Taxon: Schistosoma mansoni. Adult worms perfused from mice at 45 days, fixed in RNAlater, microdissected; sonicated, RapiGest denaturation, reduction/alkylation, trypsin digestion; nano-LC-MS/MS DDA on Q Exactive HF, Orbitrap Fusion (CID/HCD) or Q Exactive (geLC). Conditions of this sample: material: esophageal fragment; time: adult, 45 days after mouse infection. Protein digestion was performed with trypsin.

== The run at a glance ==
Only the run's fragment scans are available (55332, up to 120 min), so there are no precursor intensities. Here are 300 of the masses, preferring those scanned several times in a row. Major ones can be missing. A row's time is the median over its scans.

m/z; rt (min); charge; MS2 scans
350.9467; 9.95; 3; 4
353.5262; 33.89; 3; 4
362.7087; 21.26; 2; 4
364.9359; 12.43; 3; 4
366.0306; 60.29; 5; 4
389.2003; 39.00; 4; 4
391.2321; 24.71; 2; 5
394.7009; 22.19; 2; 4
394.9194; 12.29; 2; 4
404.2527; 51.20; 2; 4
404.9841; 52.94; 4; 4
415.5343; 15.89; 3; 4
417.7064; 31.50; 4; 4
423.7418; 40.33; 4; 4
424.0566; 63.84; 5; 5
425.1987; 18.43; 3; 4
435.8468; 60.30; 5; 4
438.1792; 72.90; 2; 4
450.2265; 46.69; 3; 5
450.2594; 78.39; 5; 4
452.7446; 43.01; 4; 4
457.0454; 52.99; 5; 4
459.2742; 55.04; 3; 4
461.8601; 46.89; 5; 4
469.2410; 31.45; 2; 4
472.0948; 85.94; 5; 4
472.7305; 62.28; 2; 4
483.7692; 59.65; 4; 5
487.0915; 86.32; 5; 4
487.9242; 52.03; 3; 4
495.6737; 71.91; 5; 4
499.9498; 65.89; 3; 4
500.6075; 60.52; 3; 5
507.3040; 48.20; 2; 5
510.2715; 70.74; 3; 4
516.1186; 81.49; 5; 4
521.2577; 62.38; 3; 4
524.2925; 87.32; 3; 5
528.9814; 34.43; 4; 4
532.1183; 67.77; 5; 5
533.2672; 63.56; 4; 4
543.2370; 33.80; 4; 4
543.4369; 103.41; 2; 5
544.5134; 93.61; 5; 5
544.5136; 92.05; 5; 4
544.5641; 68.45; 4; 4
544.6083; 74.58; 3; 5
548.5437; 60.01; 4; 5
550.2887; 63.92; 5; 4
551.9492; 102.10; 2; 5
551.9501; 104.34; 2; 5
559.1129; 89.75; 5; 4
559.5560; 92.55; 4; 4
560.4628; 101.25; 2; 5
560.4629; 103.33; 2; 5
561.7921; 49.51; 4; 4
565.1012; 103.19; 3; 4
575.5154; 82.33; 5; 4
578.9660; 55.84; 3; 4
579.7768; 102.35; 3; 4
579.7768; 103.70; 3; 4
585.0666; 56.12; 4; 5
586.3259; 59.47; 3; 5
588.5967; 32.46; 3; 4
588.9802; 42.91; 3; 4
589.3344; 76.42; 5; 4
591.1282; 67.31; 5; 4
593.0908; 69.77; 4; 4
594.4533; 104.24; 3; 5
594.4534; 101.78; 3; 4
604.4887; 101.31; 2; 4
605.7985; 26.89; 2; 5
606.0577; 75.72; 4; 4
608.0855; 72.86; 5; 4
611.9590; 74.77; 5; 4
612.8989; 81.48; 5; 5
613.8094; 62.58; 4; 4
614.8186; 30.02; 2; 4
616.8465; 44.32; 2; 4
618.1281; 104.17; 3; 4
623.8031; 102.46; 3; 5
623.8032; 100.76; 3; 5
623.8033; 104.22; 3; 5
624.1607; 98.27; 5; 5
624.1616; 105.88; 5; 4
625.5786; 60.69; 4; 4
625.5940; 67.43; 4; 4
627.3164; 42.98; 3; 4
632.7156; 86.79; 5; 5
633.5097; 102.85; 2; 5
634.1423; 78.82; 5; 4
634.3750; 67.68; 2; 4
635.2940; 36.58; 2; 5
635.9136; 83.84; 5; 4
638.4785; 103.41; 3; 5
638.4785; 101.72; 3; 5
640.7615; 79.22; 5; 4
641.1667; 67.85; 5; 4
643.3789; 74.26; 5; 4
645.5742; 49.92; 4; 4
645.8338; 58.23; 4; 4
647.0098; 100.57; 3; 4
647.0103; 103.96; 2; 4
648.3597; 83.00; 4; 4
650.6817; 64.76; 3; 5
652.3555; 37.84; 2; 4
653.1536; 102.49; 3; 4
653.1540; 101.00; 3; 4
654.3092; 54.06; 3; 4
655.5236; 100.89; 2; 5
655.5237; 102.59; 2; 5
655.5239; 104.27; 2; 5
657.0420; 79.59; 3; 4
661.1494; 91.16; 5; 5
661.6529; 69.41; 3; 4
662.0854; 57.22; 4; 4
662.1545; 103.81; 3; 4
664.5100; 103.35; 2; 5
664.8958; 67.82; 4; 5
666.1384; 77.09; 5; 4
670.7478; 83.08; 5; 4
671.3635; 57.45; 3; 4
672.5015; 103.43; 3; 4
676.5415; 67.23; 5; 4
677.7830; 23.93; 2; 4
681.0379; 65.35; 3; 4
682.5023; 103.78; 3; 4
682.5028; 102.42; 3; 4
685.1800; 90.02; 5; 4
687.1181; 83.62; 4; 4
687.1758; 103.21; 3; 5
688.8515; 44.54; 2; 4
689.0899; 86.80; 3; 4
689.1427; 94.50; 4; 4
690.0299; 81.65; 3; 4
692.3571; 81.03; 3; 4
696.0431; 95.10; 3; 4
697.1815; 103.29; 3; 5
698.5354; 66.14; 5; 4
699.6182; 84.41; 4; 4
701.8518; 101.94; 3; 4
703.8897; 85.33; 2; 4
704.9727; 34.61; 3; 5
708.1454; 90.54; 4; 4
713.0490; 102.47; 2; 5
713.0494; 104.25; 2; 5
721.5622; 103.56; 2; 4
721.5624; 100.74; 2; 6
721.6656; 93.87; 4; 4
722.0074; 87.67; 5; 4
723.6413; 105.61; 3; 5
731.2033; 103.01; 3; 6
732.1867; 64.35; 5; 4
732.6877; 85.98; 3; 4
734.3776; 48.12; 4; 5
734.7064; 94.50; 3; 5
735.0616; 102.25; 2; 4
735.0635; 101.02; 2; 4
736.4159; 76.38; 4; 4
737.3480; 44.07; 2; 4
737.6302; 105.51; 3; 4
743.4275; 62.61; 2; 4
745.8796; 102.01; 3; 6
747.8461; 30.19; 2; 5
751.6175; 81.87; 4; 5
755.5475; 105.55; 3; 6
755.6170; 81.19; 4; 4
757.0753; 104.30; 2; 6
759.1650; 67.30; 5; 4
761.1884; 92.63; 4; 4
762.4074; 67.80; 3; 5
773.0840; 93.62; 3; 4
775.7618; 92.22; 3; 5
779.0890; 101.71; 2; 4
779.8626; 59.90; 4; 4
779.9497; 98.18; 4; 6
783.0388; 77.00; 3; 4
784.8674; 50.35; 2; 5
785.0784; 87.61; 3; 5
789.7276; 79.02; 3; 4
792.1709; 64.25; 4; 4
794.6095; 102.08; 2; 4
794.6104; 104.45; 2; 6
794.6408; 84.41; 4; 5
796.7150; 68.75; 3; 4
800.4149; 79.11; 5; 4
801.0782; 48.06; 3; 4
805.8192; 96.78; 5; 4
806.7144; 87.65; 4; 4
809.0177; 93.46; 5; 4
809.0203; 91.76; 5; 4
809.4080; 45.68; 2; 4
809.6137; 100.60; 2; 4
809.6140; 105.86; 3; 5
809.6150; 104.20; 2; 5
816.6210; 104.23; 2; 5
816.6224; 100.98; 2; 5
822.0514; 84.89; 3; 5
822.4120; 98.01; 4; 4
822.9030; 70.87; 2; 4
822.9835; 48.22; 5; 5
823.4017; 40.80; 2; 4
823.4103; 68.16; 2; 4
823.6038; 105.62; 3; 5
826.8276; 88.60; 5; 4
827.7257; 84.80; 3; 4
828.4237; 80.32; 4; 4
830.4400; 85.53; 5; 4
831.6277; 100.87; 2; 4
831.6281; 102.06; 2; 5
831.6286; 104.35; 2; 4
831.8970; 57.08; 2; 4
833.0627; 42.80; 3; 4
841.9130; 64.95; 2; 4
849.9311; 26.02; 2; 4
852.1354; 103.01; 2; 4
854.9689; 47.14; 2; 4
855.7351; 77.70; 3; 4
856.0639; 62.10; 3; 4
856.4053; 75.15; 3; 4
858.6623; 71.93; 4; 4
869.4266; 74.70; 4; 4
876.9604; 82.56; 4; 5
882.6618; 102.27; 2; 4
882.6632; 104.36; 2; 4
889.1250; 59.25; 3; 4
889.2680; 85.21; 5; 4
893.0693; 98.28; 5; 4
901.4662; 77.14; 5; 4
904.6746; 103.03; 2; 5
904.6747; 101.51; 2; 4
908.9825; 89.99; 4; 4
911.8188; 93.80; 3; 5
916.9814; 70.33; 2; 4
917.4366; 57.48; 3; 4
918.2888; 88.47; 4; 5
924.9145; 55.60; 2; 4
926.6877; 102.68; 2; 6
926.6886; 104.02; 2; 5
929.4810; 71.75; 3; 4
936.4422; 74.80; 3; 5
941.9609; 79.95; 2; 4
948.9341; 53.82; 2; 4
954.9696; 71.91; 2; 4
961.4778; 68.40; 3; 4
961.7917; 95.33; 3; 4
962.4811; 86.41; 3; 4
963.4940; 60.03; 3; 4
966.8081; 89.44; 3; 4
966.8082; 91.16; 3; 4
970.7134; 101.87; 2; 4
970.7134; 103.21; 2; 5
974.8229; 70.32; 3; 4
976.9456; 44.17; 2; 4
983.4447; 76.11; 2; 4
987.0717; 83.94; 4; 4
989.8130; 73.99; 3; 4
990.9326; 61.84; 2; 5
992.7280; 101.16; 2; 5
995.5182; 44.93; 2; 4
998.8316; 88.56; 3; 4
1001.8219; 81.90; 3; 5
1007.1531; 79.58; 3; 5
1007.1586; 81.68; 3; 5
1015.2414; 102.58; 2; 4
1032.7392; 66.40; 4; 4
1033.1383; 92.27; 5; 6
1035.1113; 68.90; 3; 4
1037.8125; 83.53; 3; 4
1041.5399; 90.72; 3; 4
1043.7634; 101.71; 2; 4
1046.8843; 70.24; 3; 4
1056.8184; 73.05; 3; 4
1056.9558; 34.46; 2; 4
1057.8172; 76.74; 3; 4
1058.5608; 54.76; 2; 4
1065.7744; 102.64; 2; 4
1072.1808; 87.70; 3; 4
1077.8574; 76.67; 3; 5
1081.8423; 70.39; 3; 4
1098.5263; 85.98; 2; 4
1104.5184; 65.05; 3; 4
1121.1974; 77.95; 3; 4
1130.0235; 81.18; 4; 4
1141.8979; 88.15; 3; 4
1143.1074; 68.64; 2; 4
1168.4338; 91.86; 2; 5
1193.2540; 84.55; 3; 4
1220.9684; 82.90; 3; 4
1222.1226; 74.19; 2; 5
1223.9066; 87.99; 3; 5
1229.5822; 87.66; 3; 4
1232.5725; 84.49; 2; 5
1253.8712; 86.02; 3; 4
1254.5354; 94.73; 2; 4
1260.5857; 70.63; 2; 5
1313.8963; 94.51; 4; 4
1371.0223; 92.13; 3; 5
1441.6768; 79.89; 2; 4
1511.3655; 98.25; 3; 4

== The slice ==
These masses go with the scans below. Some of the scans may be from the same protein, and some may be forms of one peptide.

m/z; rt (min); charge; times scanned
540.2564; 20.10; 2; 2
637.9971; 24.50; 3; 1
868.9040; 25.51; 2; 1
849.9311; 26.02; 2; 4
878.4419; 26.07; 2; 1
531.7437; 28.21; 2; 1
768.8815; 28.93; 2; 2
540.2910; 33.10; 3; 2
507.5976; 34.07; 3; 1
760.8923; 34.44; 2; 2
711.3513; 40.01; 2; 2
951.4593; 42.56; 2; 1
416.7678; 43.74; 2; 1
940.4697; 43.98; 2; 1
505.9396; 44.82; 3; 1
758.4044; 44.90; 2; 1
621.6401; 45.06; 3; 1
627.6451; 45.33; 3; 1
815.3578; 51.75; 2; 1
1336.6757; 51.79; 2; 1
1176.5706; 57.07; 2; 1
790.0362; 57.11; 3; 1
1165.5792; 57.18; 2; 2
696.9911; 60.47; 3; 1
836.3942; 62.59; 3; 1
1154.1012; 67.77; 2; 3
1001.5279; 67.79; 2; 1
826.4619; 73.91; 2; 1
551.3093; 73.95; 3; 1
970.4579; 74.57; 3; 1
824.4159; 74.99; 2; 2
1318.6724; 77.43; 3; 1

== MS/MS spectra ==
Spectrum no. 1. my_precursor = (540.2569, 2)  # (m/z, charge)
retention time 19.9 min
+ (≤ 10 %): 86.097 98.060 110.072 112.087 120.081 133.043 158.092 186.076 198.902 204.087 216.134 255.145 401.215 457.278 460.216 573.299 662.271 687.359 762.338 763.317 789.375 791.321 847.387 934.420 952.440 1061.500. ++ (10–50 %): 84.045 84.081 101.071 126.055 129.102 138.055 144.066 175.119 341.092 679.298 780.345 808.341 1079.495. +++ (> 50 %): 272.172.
Peak identities:
- immonium E-18, 84.045
- a1, 101.071
- immonium R-17, 112.087
- immonium F, 120.081
- immonium C(cam), 133.043
- y1-17, 158.092
- y1, 175.119
- y2-17, 255.145
- y2, 272.172
- y3, 401.215
- b5-17, 662.271
- b5, 679.298
- y5-17, 687.359
- a6, 780.345
- b6-17, 791.321
- b6, 808.341
- y6-17, 847.387
- y7-17, 934.420
Possible sequences: {"QSC(cam)FREPR": "high"}
Protein: Small ribosomal subunit protein uS2 (A0A3Q0KTS6)

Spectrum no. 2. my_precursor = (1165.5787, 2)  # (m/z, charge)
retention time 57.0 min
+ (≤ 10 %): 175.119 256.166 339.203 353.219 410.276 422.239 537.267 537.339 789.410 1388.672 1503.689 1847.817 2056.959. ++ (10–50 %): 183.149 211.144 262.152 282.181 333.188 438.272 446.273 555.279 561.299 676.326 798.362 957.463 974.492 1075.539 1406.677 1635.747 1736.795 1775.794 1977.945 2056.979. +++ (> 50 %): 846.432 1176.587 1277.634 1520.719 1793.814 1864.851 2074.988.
Peak identities:
- y1, 175.119
- internal-PL-28, 183.149
- internal-PL, 211.144
- b3, 256.166
- y2, 262.152
- internal-PLA, 282.181
- y3, 333.188
- internal-PLAG, 339.203
- b4, 353.219
- y4, 446.273
- b6, 537.339
- internal-PLAGTD, 555.279
- y5, 561.299
- y6, 676.326
- y7, 789.410
- y8, 846.432
- y9-17, 957.463
- y9, 974.492
- y10, 1075.539
- y11, 1176.587
- y12, 1277.634
- y13-18, 1388.672
- y13, 1406.677
- y14-17, 1503.689
- y14, 1520.719
- y15, 1635.747
- y16, 1736.795
- y17-18, 1775.794
- y17, 1793.814
- y18-17, 1847.817
- y18, 1864.851
- y19, 1977.945
- y20-18, 2056.979
- y20, 2074.988
Possible sequences: {"GVVPLAGTDNETTTQGLDDLASR": "very high"}
Protein: Fructose-bisphosphate aldolase (P53442)

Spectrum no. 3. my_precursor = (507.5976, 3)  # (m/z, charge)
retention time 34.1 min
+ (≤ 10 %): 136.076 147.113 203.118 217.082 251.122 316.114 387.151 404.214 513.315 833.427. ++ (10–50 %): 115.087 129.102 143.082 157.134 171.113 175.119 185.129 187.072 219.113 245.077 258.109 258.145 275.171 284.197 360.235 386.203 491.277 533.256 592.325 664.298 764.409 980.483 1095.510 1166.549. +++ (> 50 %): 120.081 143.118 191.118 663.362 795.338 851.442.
Peak identities:
- internal-AA-28, 115.087
- internal-AA, 143.082
- a2, 143.118
- internal-LA-28, 157.134
- b2, 171.113
- y1, 175.119
- internal-LA, 185.129
- internal-AD, 187.072
- internal-ES, 217.082
- internal-DE, 245.077
- internal-AAD, 258.109
- b3, 284.197
- internal-ADE, 316.114
- y3, 360.235
- internal-AADE, 387.151
- y4, 491.277
- y5, 592.325
- y6, 663.362
- y7, 764.409
- y8-18, 833.427
- y8, 851.442
- y9, 980.483
- y10, 1095.510
- y11, 1166.549
Possible sequences: {"GILAADESTATMGKR": "very high"}
Protein: Fructose-bisphosphate aldolase (P53442)

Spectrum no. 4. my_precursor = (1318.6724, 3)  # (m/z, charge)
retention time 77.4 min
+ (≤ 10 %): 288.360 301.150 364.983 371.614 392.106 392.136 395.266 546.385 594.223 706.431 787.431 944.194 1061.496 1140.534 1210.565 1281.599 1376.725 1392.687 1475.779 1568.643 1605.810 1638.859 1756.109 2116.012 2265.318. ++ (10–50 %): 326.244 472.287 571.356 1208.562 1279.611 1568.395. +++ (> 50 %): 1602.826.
Peak identities:
- internal-NSV, 301.150
- b3, 326.244
- internal-PLIA, 395.266
- y4, 472.287
- y5, 571.356
- y7, 787.431
- y9, 1061.496
- y10, 1208.562
- y11, 1279.611
- b13, 1376.725
- y12, 1392.687
- b14, 1475.779
- y14, 1602.826
- b15, 1638.859
Possible sequences: {"LLVVSDPLSDHQ(deam)AVYEANSVNVPLIAFC(cam)NTDVPLSR": "moderate"}
Protein: Small ribosomal subunit protein uS2 (A0A3Q0KTS6), if the peptide is right

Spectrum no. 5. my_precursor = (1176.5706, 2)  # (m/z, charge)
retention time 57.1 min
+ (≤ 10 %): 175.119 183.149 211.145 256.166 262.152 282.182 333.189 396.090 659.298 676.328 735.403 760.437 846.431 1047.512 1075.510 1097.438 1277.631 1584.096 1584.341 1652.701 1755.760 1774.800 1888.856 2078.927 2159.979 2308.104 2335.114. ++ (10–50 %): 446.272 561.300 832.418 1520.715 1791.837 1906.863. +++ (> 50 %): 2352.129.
Peak identities:
- y1, 175.119
- internal-PL-28, 183.149
- internal-PL, 211.145
- b3, 256.166
- y2, 262.152
- internal-PLA, 282.182
- y3, 333.189
- y4, 446.272
- y5, 561.300
- y6-17, 659.298
- y6, 676.328
- b9, 832.418
- y8, 846.431
- a11, 1047.512
- b11, 1075.510
- y12, 1277.631
- y14, 1520.715
- b18-17, 1774.800
- b18, 1791.837
- b19-18, 1888.856
- b19, 1906.863
- precursor, 2352.129
Possible sequences: {"GVVPLAGTDNETTTQGLDDLASR plus a sodium ion in place of a proton (+21.982 Da), site not determined": "low"}
Protein: Fructose-bisphosphate aldolase (P53442), if the peptide is right

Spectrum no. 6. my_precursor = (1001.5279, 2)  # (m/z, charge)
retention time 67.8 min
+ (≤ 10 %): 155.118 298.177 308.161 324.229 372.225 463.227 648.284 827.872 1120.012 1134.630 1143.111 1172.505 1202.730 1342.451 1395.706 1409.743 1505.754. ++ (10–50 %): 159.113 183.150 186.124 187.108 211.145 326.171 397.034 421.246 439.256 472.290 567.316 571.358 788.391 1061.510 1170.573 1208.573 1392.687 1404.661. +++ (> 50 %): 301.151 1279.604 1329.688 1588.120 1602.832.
Peak identities:
- a2, 159.113
- internal-PL-28, 183.150
- b2, 187.108
- internal-PL, 211.145
- internal-PLS, 298.177
- b3, 301.151
- internal-PLI, 324.229
- y4, 472.290
- y5, 571.358
- y9, 1061.510
- y10, 1208.573
- y11, 1279.604
- y12, 1392.687
- y14, 1602.832
Possible sequences: {"SVNVPLIAFC(cam)NTDVPLSR": "very high"}
Protein: Small ribosomal subunit protein uS2 (A0A3Q0KTS6)

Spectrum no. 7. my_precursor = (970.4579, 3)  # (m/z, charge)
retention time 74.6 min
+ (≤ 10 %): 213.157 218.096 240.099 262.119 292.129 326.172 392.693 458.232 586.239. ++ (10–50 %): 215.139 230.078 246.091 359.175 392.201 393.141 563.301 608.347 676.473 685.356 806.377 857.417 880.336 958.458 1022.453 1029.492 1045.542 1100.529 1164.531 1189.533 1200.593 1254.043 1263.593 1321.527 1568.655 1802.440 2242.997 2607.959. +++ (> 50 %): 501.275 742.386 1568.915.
Peak identities:
- a2, 218.096
- b2, 246.091
- b3, 359.175
- y4, 501.275
- y6-64, 685.356
- y7-64, 742.386
- y7, 806.377
- y9-64, 958.458
- y9, 1022.453
- y10-64, 1029.492
- y11-64, 1100.529
- y11, 1164.531
- y12, 1263.593
- b12, 1321.527
Possible sequences: {"NMITGANQMEC(cam)AILVVAATDGTM(ox)PQTR": "high"}
Protein: Elongation factor Tu (G4V780)

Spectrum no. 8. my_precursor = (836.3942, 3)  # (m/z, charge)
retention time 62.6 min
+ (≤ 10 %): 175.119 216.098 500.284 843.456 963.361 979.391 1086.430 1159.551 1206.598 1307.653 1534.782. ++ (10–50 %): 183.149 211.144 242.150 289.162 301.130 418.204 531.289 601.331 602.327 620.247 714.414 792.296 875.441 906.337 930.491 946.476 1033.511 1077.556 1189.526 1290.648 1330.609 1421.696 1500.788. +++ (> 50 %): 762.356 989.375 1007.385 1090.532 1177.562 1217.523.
Peak identities:
- y1, 175.119
- internal-PI-28, 183.149
- internal-PI, 211.144
- internal-NT, 216.098
- y2, 289.162
- b2, 301.130
- y3, 418.204
- y4, 531.289
- y5, 602.327
- b5, 620.247
- y6, 762.356
- b7, 792.296
- y7, 875.441
- b8, 906.337
- y8, 946.476
- a9, 979.391
- b9-18, 989.375
- b9, 1007.385
- y9, 1033.511
- b10-18, 1086.430
- y10, 1090.532
- y11-18, 1159.551
- y11, 1177.562
- a11, 1189.526
- b11, 1217.523
- y12, 1290.648
- b12, 1330.609
- y14, 1500.788
Possible sequences: {"HYGFDGDNTPIISGSALC(cam)ALENR": "very high"}
Protein: Elongation factor Tu (G4V780)

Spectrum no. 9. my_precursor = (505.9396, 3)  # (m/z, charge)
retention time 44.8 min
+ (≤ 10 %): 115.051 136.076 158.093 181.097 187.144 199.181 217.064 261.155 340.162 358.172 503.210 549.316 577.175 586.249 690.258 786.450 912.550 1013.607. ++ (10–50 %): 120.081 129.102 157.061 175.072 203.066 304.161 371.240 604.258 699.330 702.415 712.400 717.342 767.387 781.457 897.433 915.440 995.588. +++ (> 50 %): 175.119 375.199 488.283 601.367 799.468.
Peak identities:
- y1-17, 158.093
- a2, 175.072
- y1, 175.119
- b2, 203.066
- y2, 304.161
- y3-17, 358.172
- y3, 375.199
- y4, 488.283
- b5, 503.210
- b6-18, 586.249
- y5, 601.367
- b6, 604.258
- b7-18, 699.330
- y6, 702.415
- b7, 717.342
- y7-18, 781.457
- y7, 799.468
- b9-18, 897.433
- y8, 912.550
- b9, 915.440
- y9-18, 995.588
- y9, 1013.607
Possible sequences: {"SDDGKTLPTLLAER": "very high"}
Protein: Fructose-bisphosphate aldolase (P53442)

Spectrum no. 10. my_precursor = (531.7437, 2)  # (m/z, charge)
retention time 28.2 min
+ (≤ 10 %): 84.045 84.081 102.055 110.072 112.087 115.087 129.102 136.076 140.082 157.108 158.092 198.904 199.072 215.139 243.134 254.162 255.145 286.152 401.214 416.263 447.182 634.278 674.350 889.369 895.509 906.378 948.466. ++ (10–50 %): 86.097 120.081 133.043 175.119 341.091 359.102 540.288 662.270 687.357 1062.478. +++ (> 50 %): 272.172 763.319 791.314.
Relative to scan 1, the neutral mass is about 17.03 Da lighter. Recurring here: scan 1's y1, y2 and y3. Shifted by that mass: scan 1's b5 to 662.270, b6 to 791.314.
Peak identities:
- a1, 84.045
- immonium E, 102.055
- immonium R-17, 112.087
- immonium F, 120.081
- immonium C(cam), 133.043
- y1-18, 157.108
- y1-17, 158.092
- y1, 175.119
- b2, 199.072
- y2-18, 254.162
- y2-17, 255.145
- y2, 272.172
- internal-RE, 286.152
- b3-18, 341.091
- b3, 359.102
- y3, 401.214
- y4-17, 540.288
- a5, 634.278
- b5, 662.270
- y5-17, 687.357
- a6, 763.319
- b6, 791.314
- precursor, 1062.478
Possible sequences: {"(pyro)-QSC(cam)FREPR": "very high"}
Protein: Small ribosomal subunit protein uS2 (A0A3Q0KTS6)

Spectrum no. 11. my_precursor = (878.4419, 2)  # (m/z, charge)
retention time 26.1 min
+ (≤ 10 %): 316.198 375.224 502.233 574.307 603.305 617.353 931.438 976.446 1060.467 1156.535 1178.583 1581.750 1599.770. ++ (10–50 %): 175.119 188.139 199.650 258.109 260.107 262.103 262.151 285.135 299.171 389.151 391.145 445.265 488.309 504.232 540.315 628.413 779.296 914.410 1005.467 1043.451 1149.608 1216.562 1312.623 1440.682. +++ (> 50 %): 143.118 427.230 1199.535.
Peak identities:
- a1, 143.118
- y1, 175.119
- b2, 299.171
- b3, 427.230
- y3, 445.265
- b4, 540.315
- y4, 574.307
- y7-17, 914.410
- y7, 931.438
- y8-17, 1043.451
- y8, 1060.467
- y10-17, 1199.535
- y10, 1216.562
- y11-17, 1312.623
- y12-17, 1440.682
- b13, 1581.750
Possible sequences: {"(cam)-LQQIGVENNEENRR": "moderate"}
Protein: Fructose-bisphosphate aldolase (P53442), if the peptide is right

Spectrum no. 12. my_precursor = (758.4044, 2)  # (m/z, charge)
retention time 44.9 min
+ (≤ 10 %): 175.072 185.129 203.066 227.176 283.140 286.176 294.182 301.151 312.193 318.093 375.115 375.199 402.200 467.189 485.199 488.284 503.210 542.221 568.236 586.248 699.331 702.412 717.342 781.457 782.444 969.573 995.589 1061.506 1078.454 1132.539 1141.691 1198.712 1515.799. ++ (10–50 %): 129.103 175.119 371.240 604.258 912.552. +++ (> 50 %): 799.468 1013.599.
The same neutral mass as scan 9, at another charge and at about the same time. The peaks in common include that scan's b7, y1, y3, y4, y6, y7, y8 and y9.
Peak identities:
- a2, 175.072
- y1, 175.119
- internal-LA, 185.129
- b2, 203.066
- internal-LL, 227.176
- internal-TLP-18, 294.182
- internal-DGK, 301.151
- internal-TLP, 312.193
- b3, 318.093
- b4, 375.115
- y3, 375.199
- internal-DGKT, 402.200
- b5-18, 485.199
- y4, 488.284
- b5, 503.210
- b6-18, 586.248
- b6, 604.258
- b7-18, 699.331
- y6, 702.412
- b7, 717.342
- y7-18, 781.457
- y7-17, 782.444
- y7, 799.468
- y8, 912.552
- y9-18, 995.589
- y9, 1013.599
- y10, 1141.691
- y11, 1198.712
- precursor, 1515.799
Possible sequences: {"SDDGKTLPTLLAER": "very high"}
Protein: Fructose-bisphosphate aldolase (P53442)

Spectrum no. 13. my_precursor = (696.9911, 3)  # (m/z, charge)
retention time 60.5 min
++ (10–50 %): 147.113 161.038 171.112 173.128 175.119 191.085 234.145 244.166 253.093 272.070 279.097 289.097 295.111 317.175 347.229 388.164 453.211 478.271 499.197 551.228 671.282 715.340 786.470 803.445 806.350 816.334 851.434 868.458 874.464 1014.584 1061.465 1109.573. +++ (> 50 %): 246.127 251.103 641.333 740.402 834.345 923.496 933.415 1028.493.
Peak identities:
- y1, 147.113
- a2, 191.085
- y2, 234.145
- internal-DY-28, 251.103
- internal-HD, 253.093
- internal-DY, 279.097
- internal-QC(cam), 289.097
- internal-YM, 295.111
- y3, 347.229
- internal-VQC(cam), 388.164
- internal-SIHD, 453.211
- y4, 478.271
- internal-YVQC(cam), 551.228
- y5, 641.333
- b6, 671.282
- y6, 740.402
- b13^2, 806.350
- b7-18, 816.334
- b7, 834.345
- y7-17, 851.434
- y7, 868.458
- b8, 933.415
- y8, 1028.493
- b9, 1061.465
Possible sequences: {"SMSIHDYVQC(cam)QVYMLSK": "very high"}
Protein: Elongation factor Tu (G4V780)

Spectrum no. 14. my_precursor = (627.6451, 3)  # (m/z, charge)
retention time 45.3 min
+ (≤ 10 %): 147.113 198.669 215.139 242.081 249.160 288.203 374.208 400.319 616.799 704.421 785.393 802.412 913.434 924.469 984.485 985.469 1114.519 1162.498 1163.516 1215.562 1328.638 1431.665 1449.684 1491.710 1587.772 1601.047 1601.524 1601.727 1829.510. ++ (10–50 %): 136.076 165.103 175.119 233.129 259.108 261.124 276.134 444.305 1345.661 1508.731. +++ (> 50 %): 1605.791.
Peak identities:
- immonium Y, 136.076
- y1, 175.119
- internal-LT, 215.139
- internal-PY-28, 233.129
- b2-17, 259.108
- internal-PY, 261.124
- b2, 276.134
- internal-PYL, 374.208
- y3, 444.305
- y10^2, 616.799
- y6-17, 785.393
- y6, 802.412
- y8-18, 984.485
- y8-17, 985.469
- y9-17, 1114.519
- y10-17, 1215.562
- y11-17, 1328.638
- y11, 1345.661
- y12-17, 1491.710
- y12, 1508.731
- y13-18, 1587.772
- y13, 1605.791
Possible sequences: {"FQPYLTEAQ(deam)ENDLRR": "moderate", "FQPYLTEAQEN(deam)DLRR": "very low"}
Positional isomers that this scan does not fully resolve.
Protein: Fructose-bisphosphate aldolase (P53442)

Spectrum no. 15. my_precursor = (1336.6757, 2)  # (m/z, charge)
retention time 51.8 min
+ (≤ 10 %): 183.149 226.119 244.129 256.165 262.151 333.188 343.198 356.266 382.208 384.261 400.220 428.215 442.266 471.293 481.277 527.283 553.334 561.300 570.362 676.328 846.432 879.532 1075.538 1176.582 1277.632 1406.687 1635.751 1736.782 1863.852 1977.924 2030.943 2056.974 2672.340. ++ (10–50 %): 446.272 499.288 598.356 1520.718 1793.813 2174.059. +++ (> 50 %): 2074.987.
Against scan 2, this peptide measures about 342.19 Da heavier. Shared peaks include that scan's y12, y13, y14, y15, y16, y17, y19 and y20. Shifted by that mass: that scan's b3 to 598.356 (b6 here), b6 to 879.532 (b9 here).
Peak identities:
- internal-DK, 244.129
- internal-GVV, 256.165
- y2, 262.151
- y3, 333.188
- b3, 343.198
- b4-18, 382.208
- internal-KGVV, 384.261
- b4, 400.220
- y4, 446.272
- a5, 471.293
- b5-18, 481.277
- b5, 499.288
- y5, 561.300
- a6, 570.362
- b6, 598.356
- y6, 676.328
- y8, 846.432
- b9, 879.532
- y10, 1075.538
- y11, 1176.582
- y12, 1277.632
- y13, 1406.687
- y14, 1520.718
- y15, 1635.751
- y16, 1736.782
- y17, 1793.813
- y19, 1977.924
- y20-18, 2056.974
- y20, 2074.987
- y21, 2174.059
- precursor, 2672.340
Possible sequences: {"VDKGVVPLAGTDNETTTQGLDDLASR": "very high"}
Protein: Fructose-bisphosphate aldolase (P53442)

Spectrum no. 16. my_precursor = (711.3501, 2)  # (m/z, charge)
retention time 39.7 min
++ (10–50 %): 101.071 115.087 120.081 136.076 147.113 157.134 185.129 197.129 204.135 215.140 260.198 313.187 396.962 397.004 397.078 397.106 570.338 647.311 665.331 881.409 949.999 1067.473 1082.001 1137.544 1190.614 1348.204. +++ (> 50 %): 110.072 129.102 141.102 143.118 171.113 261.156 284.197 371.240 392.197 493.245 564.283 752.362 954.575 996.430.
Relative to scan 3, this peptide measures about 99.09 Da lighter. The peaks in common include scan 3's b2 and b3. Moved by the same mass: that scan's y4 to 392.197 (y3 here), y5 to 493.245 (y4 here), y6 to 564.283 (y5 here), y7 to 665.331 (y6 here), y8 to 752.362 (y7 here).
Peak identities:
- y1-18, 129.102
- a2, 143.118
- y1, 147.113
- internal-LA-28, 157.134
- b2, 171.113
- internal-LA, 185.129
- y2, 204.135
- b3, 284.197
- y3, 392.197
- y4, 493.245
- y5, 564.283
- y6, 665.331
- y7, 752.362
- y8, 881.409
- y9, 996.430
- y10, 1067.473
Possible sequences: {"GILAADESTATM(cam)GK": "low", "GILAADESTATMGK(cam)": "very low"}
Positional isomers that this scan does not fully resolve.
Protein: Fructose-bisphosphate aldolase (P53442), if the peptide is right

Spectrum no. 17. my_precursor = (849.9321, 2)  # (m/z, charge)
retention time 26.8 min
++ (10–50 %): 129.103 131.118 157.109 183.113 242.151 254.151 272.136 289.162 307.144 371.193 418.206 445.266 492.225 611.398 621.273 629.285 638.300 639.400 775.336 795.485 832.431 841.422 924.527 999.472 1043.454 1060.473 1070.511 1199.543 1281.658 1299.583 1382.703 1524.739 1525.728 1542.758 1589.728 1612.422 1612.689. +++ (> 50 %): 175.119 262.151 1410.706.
Peak identities:
- y1-18, 157.109
- y1, 175.119
- internal-LQ, 242.151
- y2-17, 272.136
- y2, 289.162
- y3, 418.206
- a5, 611.398
- b5, 639.400
- y6, 775.336
- b7, 795.485
- precursor-17^2, 841.422
- b8, 924.527
- y9-17, 1043.454
- y9, 1060.473
- b11, 1281.658
- a12, 1382.703
- b12, 1410.706
- b13, 1524.739
- y13-17, 1525.728
- y13, 1542.758
Possible sequences: {"RLQQIGVENNEENR": "very high"}
Protein: Fructose-bisphosphate aldolase (P53442)
Apparently also in the isolation window: ISAENDAEQLHNAC(cam)K (2+), giving y2 307.144, y4 492.225, y5 629.285, y8 999.472, y9 1070.511, y11 1299.583

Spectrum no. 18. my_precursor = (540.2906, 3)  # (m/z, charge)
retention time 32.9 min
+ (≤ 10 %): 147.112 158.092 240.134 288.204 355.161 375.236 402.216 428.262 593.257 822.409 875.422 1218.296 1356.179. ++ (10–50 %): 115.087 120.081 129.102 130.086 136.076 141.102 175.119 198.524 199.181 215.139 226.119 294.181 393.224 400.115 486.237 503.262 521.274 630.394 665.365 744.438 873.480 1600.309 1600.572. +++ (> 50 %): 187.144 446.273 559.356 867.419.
Peak identities:
- b2-18^2, 120.081
- immonium Y, 136.076
- y1-17, 158.092
- y1, 175.119
- internal-PQ, 226.119
- b2-17, 240.134
- internal-PQE, 355.161
- y3, 375.236
- b3-18, 402.216
- y4-18, 428.262
- y4, 446.273
- b8-18^2, 486.237
- b4-18, 503.262
- b4, 521.274
- y5, 559.356
- y6, 630.394
- y7, 744.438
- y8, 873.480
- b7, 875.422
Possible sequences: {"(cam)-KAYTPQENALATVR": "low"}
Protein: Fructose-bisphosphate aldolase (P53442), if the peptide is right

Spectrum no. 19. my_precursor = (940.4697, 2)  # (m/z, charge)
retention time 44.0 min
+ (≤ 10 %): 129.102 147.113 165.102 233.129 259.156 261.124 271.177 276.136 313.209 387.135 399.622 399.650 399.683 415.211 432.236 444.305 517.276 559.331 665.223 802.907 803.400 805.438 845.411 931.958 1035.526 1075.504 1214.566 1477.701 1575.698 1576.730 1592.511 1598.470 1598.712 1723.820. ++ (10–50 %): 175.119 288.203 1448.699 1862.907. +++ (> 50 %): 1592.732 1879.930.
Peak identities:
- y1, 175.119
- internal-PY-28, 233.129
- internal-PY, 261.124
- y2-17, 271.177
- internal-FQ, 276.136
- y2, 288.203
- b3-17, 415.211
- b3, 432.236
- y4, 517.276
- b6, 805.438
- y7, 845.411
- precursor-17^2, 931.958
- b8, 1035.526
- y9, 1075.504
- y12, 1448.699
- b12, 1477.701
- b13-17, 1575.698
- b13, 1592.732
- y14, 1723.820
- precursor, 1879.930
Possible sequences: {"RFQPYLTEAQENDLR": "very high"}
Protein: Fructose-bisphosphate aldolase (P53442)

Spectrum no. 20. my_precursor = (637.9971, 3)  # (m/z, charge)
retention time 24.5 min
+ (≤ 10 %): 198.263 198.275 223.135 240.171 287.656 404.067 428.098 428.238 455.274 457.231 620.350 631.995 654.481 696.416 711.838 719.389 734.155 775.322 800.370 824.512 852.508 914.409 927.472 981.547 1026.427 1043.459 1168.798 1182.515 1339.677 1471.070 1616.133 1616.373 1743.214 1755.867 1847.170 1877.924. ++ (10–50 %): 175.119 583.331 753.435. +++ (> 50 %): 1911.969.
Peak identities:
- y1, 175.119
- y3^2, 223.135
- y4^2, 287.656
- y3-17, 428.238
- b3, 455.274
- b4, 583.331
- precursor-18^3, 631.995
- b5, 696.416
- b6, 753.435
- y6-17, 800.370
- a7, 824.512
- b7, 852.508
- y7-17, 914.409
- b8, 981.547
- y8-17, 1043.459
- precursor, 1911.969
Possible sequences: {"(cam)-RLQQIGVENNEENRR": "moderate"}
Protein: Fructose-bisphosphate aldolase (P53442), if the peptide is right

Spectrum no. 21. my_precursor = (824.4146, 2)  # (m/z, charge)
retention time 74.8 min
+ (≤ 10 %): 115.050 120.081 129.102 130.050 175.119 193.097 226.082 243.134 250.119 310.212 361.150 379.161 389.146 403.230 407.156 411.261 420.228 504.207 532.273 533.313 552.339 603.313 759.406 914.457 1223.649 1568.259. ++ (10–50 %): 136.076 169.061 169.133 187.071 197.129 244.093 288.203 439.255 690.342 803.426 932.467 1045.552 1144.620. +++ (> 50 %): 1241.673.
Peak identities:
- internal-GG, 115.050
- b1, 130.050
- immonium Y, 136.076
- b2-18, 169.061
- internal-PV-28, 169.133
- y1, 175.119
- b2, 187.071
- internal-PV, 197.129
- b3-18, 226.082
- internal-LE, 243.134
- b3, 244.093
- y2, 288.203
- internal-PVL, 310.212
- a4, 379.161
- b4-18, 389.146
- y3, 403.230
- b4, 407.156
- internal-PVLE, 439.255
- b5, 504.207
- y4, 532.273
- internal-PVLEL, 552.339
- y5, 603.313
- y6, 690.342
- y7, 803.426
- y8-18, 914.457
- y8, 932.467
- y9, 1045.552
- y10, 1144.620
- y11, 1241.673
Possible sequences: {"(ac)-SGGYPVLELSAEDLR": "very high"}
Protein: Small ribosomal subunit protein uS2 (A0A3Q0KTS6)

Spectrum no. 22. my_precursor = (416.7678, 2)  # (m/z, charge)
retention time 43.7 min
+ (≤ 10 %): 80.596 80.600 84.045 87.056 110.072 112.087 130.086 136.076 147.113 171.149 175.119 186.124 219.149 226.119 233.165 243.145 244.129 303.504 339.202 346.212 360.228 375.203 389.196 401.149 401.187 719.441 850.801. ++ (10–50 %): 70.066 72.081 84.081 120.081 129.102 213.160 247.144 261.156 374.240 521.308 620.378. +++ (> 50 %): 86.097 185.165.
Peak identities:
- immonium V, 72.081
- immonium K-17, 84.081
- immonium L/I, 86.097
- immonium N, 87.056
- immonium F, 120.081
- y1-18, 129.102
- y1-17, 130.086
- y1, 147.113
- a2, 185.165
- b2, 213.160
- internal-VF-28, 219.149
- y2-18, 243.145
- y2-17, 244.129
- internal-VF, 247.144
- y2, 261.156
- internal-VVF, 346.212
- y6^2, 360.228
- y3, 374.240
- internal-FIN, 375.203
- y4, 521.308
- y5, 620.378
- y6, 719.441
Possible sequences: {"LVVFINK": "very high"}
Protein: Elongation factor Tu (G4V780)

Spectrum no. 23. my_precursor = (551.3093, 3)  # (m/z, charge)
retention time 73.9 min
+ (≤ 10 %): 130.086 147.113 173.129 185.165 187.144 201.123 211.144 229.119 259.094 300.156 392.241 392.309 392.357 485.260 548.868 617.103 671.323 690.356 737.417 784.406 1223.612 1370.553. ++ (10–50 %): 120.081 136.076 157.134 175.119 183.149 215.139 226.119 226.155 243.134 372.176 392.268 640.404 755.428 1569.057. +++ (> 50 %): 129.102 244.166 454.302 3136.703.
Peak identities:
- y1-18, 129.102
- y1-17, 130.086
- y1, 147.113
- internal-PL-28, 183.149
- internal-LD-28, 201.123
- internal-PL, 211.144
- a2, 215.139
- y2-18, 226.155
- internal-LD, 229.119
- b2, 243.134
- y2, 244.166
- internal-EE, 259.094
- internal-LDA, 300.156
- b3, 372.176
- y4, 454.302
- b4, 485.260
- y6, 640.404
- y7-18, 737.417
- y7, 755.428
- b7, 784.406
Possible sequences: {"IEELLDAIDSVPLPK": "very high"}
Protein: Elongation factor Tu (G4V780)

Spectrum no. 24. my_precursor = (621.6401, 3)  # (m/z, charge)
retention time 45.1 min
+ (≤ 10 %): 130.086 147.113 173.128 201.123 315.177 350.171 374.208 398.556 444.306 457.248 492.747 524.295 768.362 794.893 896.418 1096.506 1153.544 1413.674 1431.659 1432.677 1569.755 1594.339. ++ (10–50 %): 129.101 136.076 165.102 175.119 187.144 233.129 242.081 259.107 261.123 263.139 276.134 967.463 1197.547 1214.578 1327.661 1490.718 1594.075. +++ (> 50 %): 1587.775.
Peak identities:
- immonium Y, 136.076
- y1, 175.119
- internal-PY-28, 233.129
- b2-17, 259.107
- internal-PY, 261.123
- b2, 276.134
- internal-PYL, 374.208
- y3, 444.306
- y8^2, 492.747
- y6-17, 768.362
- y7-17, 896.418
- y8-17, 967.463
- y9-17, 1096.506
- y10-17, 1197.547
- y10, 1214.578
- y11, 1327.661
- y12, 1490.718
- y13-18, 1569.755
- y13, 1587.775
Possible sequences: {"FQPYLTEAQEN(-nh3)DLRR": "moderate"}
Protein: Fructose-bisphosphate aldolase (P53442), if the peptide is right

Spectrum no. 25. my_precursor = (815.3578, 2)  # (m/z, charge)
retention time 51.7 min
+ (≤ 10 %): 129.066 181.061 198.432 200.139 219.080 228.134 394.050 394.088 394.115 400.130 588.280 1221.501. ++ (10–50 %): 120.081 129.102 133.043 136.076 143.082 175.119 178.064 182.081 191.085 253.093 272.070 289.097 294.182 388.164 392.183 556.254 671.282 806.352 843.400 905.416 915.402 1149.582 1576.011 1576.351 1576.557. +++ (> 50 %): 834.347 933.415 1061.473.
Relative to scan 13, the neutral mass is about 459.25 Da lighter. The peaks in common include that scan's b6, b7, b8 and b9. Moved by the same mass: that scan's y5 to 182.081 (y1 here).
Peak identities:
- immonium C(cam), 133.043
- immonium Y, 136.076
- y1, 182.081
- a2, 191.085
- internal-VQ-28, 200.139
- b2, 219.080
- internal-VQ, 228.134
- internal-HD, 253.093
- internal-QC(cam), 289.097
- internal-VQC(cam), 388.164
- y3-17, 392.183
- b5, 556.254
- b6, 671.282
- precursor-18^2, 806.352
- b7, 834.347
- a8, 905.416
- b8-18, 915.402
- b8, 933.415
- b9, 1061.473
- b10, 1221.501
Possible sequences: {"SMSIHDYVQC(cam)QVY": "very high"}
Protein: Elongation factor Tu (G4V780)

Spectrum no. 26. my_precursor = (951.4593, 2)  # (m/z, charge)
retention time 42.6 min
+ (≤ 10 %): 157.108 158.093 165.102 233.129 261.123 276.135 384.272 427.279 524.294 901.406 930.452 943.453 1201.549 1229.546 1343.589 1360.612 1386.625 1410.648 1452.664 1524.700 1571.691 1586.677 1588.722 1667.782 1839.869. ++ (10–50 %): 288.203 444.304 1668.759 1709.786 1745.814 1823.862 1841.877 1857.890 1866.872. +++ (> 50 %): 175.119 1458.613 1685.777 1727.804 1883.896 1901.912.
Peak identities:
- y1-18, 157.108
- y1-17, 158.093
- y1, 175.119
- b2, 276.135
- y3-17, 427.279
- y3, 444.304
- b7, 901.406
- a10, 1201.549
- b10, 1229.546
- b11, 1343.589
- b12, 1458.613
- b13, 1571.691
- b14-18, 1709.786
- b14, 1727.804
- precursor, 1901.912
Possible sequences: {"FQPYLTEAQENDLRR, carrying a sodium ion in place of a proton (+21.982 Da) at an undetermined site": "high"}
Protein: Fructose-bisphosphate aldolase (P53442)

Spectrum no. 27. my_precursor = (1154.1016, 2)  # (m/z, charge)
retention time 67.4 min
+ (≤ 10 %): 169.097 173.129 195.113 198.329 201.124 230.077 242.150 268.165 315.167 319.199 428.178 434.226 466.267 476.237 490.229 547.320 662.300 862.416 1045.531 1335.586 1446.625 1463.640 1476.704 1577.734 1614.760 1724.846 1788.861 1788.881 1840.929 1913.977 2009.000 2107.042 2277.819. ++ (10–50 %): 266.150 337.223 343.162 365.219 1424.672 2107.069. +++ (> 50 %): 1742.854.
Peak identities:
- internal-PA, 169.097
- a2, 173.129
- internal-PP, 195.113
- b2, 201.124
- internal-PPA, 266.150
- internal-PAV, 268.165
- internal-LSGG, 315.167
- y3, 319.199
- internal-VPPA, 365.219
- y4, 434.226
- b5, 466.267
- b6-18, 547.320
- y21-17^2, 1045.531
- y17-18, 1724.846
- y17, 1742.854
- y21, 2107.069
Possible sequences: {"TVPPAVPGITFLSGGQSELDATK with a sodium ion in place of a proton (+21.982 Da); the site is not settled": "low"}
Protein: Fructose-bisphosphate aldolase (P53442), if the peptide is right

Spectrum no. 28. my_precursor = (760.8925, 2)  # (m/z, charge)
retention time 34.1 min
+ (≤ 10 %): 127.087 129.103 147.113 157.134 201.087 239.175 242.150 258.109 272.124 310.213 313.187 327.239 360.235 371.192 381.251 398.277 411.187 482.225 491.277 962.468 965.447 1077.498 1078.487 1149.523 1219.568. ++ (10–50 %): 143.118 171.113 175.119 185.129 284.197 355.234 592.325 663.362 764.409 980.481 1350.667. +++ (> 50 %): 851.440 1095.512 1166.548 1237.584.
The same neutral mass as scan 3, at another charge and at about the same time. Recurring here: scan 3's y4, y5, y6, y7, y8, y9, y10 and y11.
Peak identities:
- a2, 143.118
- internal-LA-28, 157.134
- b2, 171.113
- y1, 175.119
- internal-LA, 185.129
- internal-AAD, 258.109
- b3, 284.197
- a4, 327.239
- b4, 355.234
- y3, 360.235
- internal-LAAD, 371.192
- y4, 491.277
- y5, 592.325
- y6, 663.362
- y7, 764.409
- y8, 851.440
- y9-18, 962.468
- y9, 980.481
- y10-18, 1077.498
- y10-17, 1078.487
- y10, 1095.512
- y11-17, 1149.523
- y11, 1166.548
- y12-18, 1219.568
- y12, 1237.584
- y13, 1350.667
Possible sequences: {"GILAADESTATMGKR": "very high"}
Protein: Fructose-bisphosphate aldolase (P53442)

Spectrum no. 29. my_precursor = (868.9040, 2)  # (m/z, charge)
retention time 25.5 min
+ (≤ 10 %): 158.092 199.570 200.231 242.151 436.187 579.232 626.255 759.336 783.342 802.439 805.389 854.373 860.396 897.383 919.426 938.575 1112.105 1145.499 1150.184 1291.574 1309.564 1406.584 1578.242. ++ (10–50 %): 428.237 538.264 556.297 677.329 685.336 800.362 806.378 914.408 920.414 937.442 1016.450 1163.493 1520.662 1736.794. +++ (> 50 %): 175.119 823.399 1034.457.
Peak identities:
- y1-17, 158.092
- y1, 175.119
- b2, 242.151
- y3-17, 428.237
- y4-18, 556.297
- y5-18, 685.336
- y6-17, 800.362
- b7, 806.378
- precursor-17^2, 860.396
- y7-17, 914.408
- b8, 920.414
- b9-18, 1016.450
- b9, 1034.457
- b10-18, 1145.499
- b10, 1163.493
- b12, 1406.584
- precursor, 1736.794
Possible sequences: {"LQQIGVENNEENRR + a calcium ion in place of two protons (+37.947 Da) (site open)": "high"}
Protein: Fructose-bisphosphate aldolase (P53442)

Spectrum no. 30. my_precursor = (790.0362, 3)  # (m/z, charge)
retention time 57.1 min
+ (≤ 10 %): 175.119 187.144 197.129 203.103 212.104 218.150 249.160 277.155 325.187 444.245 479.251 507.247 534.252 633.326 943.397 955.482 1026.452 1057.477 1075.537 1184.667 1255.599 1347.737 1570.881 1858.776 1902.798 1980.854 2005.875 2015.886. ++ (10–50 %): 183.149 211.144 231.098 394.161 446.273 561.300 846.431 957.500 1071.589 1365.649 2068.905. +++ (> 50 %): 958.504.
Peak identities:
- y1, 175.119
- y4, 446.273
- y5, 561.300
- y8, 846.431
- y18-17^2, 943.397
- y10, 1075.537
- y18, 1902.798
- y19, 2015.886
Possible sequences: {"GVVPLAGTDNETTTQGLDDLASR and a calcium ion in place of two protons (+37.947 Da), position not fixed by the fragments": "low"}
Protein: Fructose-bisphosphate aldolase (P53442), if the peptide is right

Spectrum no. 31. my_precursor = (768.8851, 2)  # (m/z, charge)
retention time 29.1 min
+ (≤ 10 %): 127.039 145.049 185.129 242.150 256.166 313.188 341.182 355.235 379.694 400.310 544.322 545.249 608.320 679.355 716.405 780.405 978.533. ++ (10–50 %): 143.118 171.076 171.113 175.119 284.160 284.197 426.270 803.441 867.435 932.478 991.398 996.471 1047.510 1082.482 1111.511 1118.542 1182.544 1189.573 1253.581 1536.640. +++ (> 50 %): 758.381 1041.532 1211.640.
Relative to scan 3, the neutral mass is about 15.98 Da heavier. The peaks in common include scan 3's b2, b3 and y1. Shifted by that mass: scan 3's y5 to 608.320, y6 to 679.355, y7 to 780.405, y8 to 867.435, y9 to 996.471.
Peak identities:
- a2, 143.118
- b2, 171.113
- y1, 175.119
- internal-LAA, 256.166
- b3, 284.197
- b4, 355.235
- b5, 426.270
- y5-64, 544.322
- y5, 608.320
- y6, 679.355
- y7-64, 716.405
- y7, 780.405
- y8-64, 803.441
- y8, 867.435
- y9-64, 932.478
- y9, 996.471
- y10-64, 1047.510
- y10, 1111.511
- y11-64, 1118.542
- y11, 1182.544
- y12, 1253.581
Possible sequences: {"GILAADESTATM(ox)GKR": "very high"}
Protein: Fructose-bisphosphate aldolase (P53442)

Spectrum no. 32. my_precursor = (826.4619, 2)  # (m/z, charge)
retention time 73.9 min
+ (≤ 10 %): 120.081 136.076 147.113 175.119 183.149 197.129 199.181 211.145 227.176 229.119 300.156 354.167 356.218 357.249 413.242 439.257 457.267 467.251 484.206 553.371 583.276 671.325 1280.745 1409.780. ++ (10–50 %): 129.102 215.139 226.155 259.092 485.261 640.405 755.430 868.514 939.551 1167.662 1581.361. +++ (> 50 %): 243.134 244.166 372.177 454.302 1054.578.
The same neutral mass as scan 23, in a different charge state and at about the same time. Shared peaks include that scan's b2, b3, b4, y1, y2, y4, y6 and y7.
Peak identities:
- y1-18, 129.102
- y1, 147.113
- internal-PL-28, 183.149
- internal-VP, 197.129
- internal-LL-28, 199.181
- internal-PL, 211.145
- a2, 215.139
- y2-18, 226.155
- internal-LL, 227.176
- internal-LD, 229.119
- b2, 243.134
- y2, 244.166
- internal-EE, 259.092
- internal-LDA, 300.156
- b3-18, 354.167
- internal-ELL, 356.218
- y3, 357.249
- b3, 372.177
- internal-LLDA, 413.242
- y4, 454.302
- a4, 457.267
- b4-18, 467.251
- b4, 485.261
- y5, 553.371
- y6, 640.405
- y7, 755.430
- y8, 868.514
- y9, 939.551
- y10, 1054.578
- y11, 1167.662
- y12, 1280.745
- y13, 1409.780
Possible sequences: {"IEELLDAIDSVPLPK": "very high"}
Protein: Elongation factor Tu (G4V780)

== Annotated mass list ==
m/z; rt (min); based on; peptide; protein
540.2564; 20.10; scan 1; QSC(cam)FREPR; Small ribosomal subunit protein uS2 (A0A3Q0KTS6)
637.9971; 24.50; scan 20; (cam)-RLQQIGVENNEENRR (uncertain); Fructose-bisphosphate aldolase (P53442), if the peptide is right
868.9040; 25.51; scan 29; LQQIGVENNEENRR with a calcium ion in place of two protons (+37.947 Da) (unlocalised); Fructose-bisphosphate aldolase (P53442)
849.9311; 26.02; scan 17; RLQQIGVENNEENR; Fructose-bisphosphate aldolase (P53442)
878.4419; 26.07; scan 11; (cam)-LQQIGVENNEENRR (uncertain); Fructose-bisphosphate aldolase (P53442), if the peptide is right
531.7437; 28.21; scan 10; (pyro)-QSC(cam)FREPR; Small ribosomal subunit protein uS2 (A0A3Q0KTS6)
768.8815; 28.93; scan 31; GILAADESTATM(ox)GKR; Fructose-bisphosphate aldolase (P53442)
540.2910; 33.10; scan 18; (cam)-KAYTPQENALATVR (uncertain); Fructose-bisphosphate aldolase (P53442), if the peptide is right
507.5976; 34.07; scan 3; GILAADESTATMGKR; Fructose-bisphosphate aldolase (P53442)
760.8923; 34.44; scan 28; GILAADESTATMGKR; Fructose-bisphosphate aldolase (P53442)
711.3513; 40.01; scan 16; GILAADESTATM(cam)GK (uncertain); Fructose-bisphosphate aldolase (P53442), if the peptide is right
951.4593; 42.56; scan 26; FQPYLTEAQENDLRR + a sodium ion in place of a proton (+21.982 Da) (site open); Fructose-bisphosphate aldolase (P53442)
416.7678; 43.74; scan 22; LVVFINK; Elongation factor Tu (G4V780)
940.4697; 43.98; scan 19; RFQPYLTEAQENDLR; Fructose-bisphosphate aldolase (P53442)
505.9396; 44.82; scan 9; SDDGKTLPTLLAER; Fructose-bisphosphate aldolase (P53442)
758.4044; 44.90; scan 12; SDDGKTLPTLLAER; Fructose-bisphosphate aldolase (P53442)
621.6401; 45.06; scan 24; FQPYLTEAQEN(-nh3)DLRR (uncertain); Fructose-bisphosphate aldolase (P53442), if the peptide is right
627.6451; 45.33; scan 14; FQPYLTEAQ(deam)ENDLRR (site uncertain); Fructose-bisphosphate aldolase (P53442)
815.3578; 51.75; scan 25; SMSIHDYVQC(cam)QVY; Elongation factor Tu (G4V780)
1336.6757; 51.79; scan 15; VDKGVVPLAGTDNETTTQGLDDLASR; Fructose-bisphosphate aldolase (P53442)
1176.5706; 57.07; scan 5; GVVPLAGTDNETTTQGLDDLASR with a sodium ion in place of a proton (+21.982 Da); the site is not settled (only a guess); Fructose-bisphosphate aldolase (P53442), if the peptide is right
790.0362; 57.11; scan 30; GVVPLAGTDNETTTQGLDDLASR and a calcium ion in place of two protons (+37.947 Da), position not fixed by the fragments (only a guess); Fructose-bisphosphate aldolase (P53442), if the peptide is right
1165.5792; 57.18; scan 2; GVVPLAGTDNETTTQGLDDLASR; Fructose-bisphosphate aldolase (P53442)
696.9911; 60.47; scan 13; SMSIHDYVQC(cam)QVYMLSK; Elongation factor Tu (G4V780)
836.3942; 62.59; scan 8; HYGFDGDNTPIISGSALC(cam)ALENR; Elongation factor Tu (G4V780)
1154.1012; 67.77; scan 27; TVPPAVPGITFLSGGQSELDATK with a sodium ion in place of a proton (+21.982 Da); the site is not settled (only a guess); Fructose-bisphosphate aldolase (P53442), if the peptide is right
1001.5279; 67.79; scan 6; SVNVPLIAFC(cam)NTDVPLSR; Small ribosomal subunit protein uS2 (A0A3Q0KTS6)
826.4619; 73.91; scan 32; IEELLDAIDSVPLPK; Elongation factor Tu (G4V780)
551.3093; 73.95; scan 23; IEELLDAIDSVPLPK; Elongation factor Tu (G4V780)
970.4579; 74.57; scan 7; NMITGANQMEC(cam)AILVVAATDGTM(ox)PQTR; Elongation factor Tu (G4V780)
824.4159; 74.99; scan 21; (ac)-SGGYPVLELSAEDLR; Small ribosomal subunit protein uS2 (A0A3Q0KTS6)
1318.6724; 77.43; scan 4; LLVVSDPLSDHQ(deam)AVYEANSVNVPLIAFC(cam)NTDVPLSR (uncertain); Small ribosomal subunit protein uS2 (A0A3Q0KTS6), if the peptide is right

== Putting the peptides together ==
- Scans 1, 6, 10 and 21: 3 peptides of Small ribosomal subunit protein uS2 (A0A3Q0KTS6). These scans cover residues 2-16, 113-120 and 139-156 of its 279 residues. Scan 4 may belong here too.
- Scans 2, 3, 9, 12, 14, 15, 17, 19, 26, 28, 29 and 31: 8 peptides of Fructose-bisphosphate aldolase (P53442). These scans cover residues 3-18, 29-57, 88-101 and 109-134 of its 363 residues. Scans 5, 11, 16, 18, 20, 24, 27 and 30 may belong here too.
- Scans 7, 8, 13, 22, 23, 25 and 32: 6 peptides of Elongation factor Tu (G4V780). These scans cover residues 126-152, 166-172, 194-216, 225-239 and 333-349 of its 438 residues.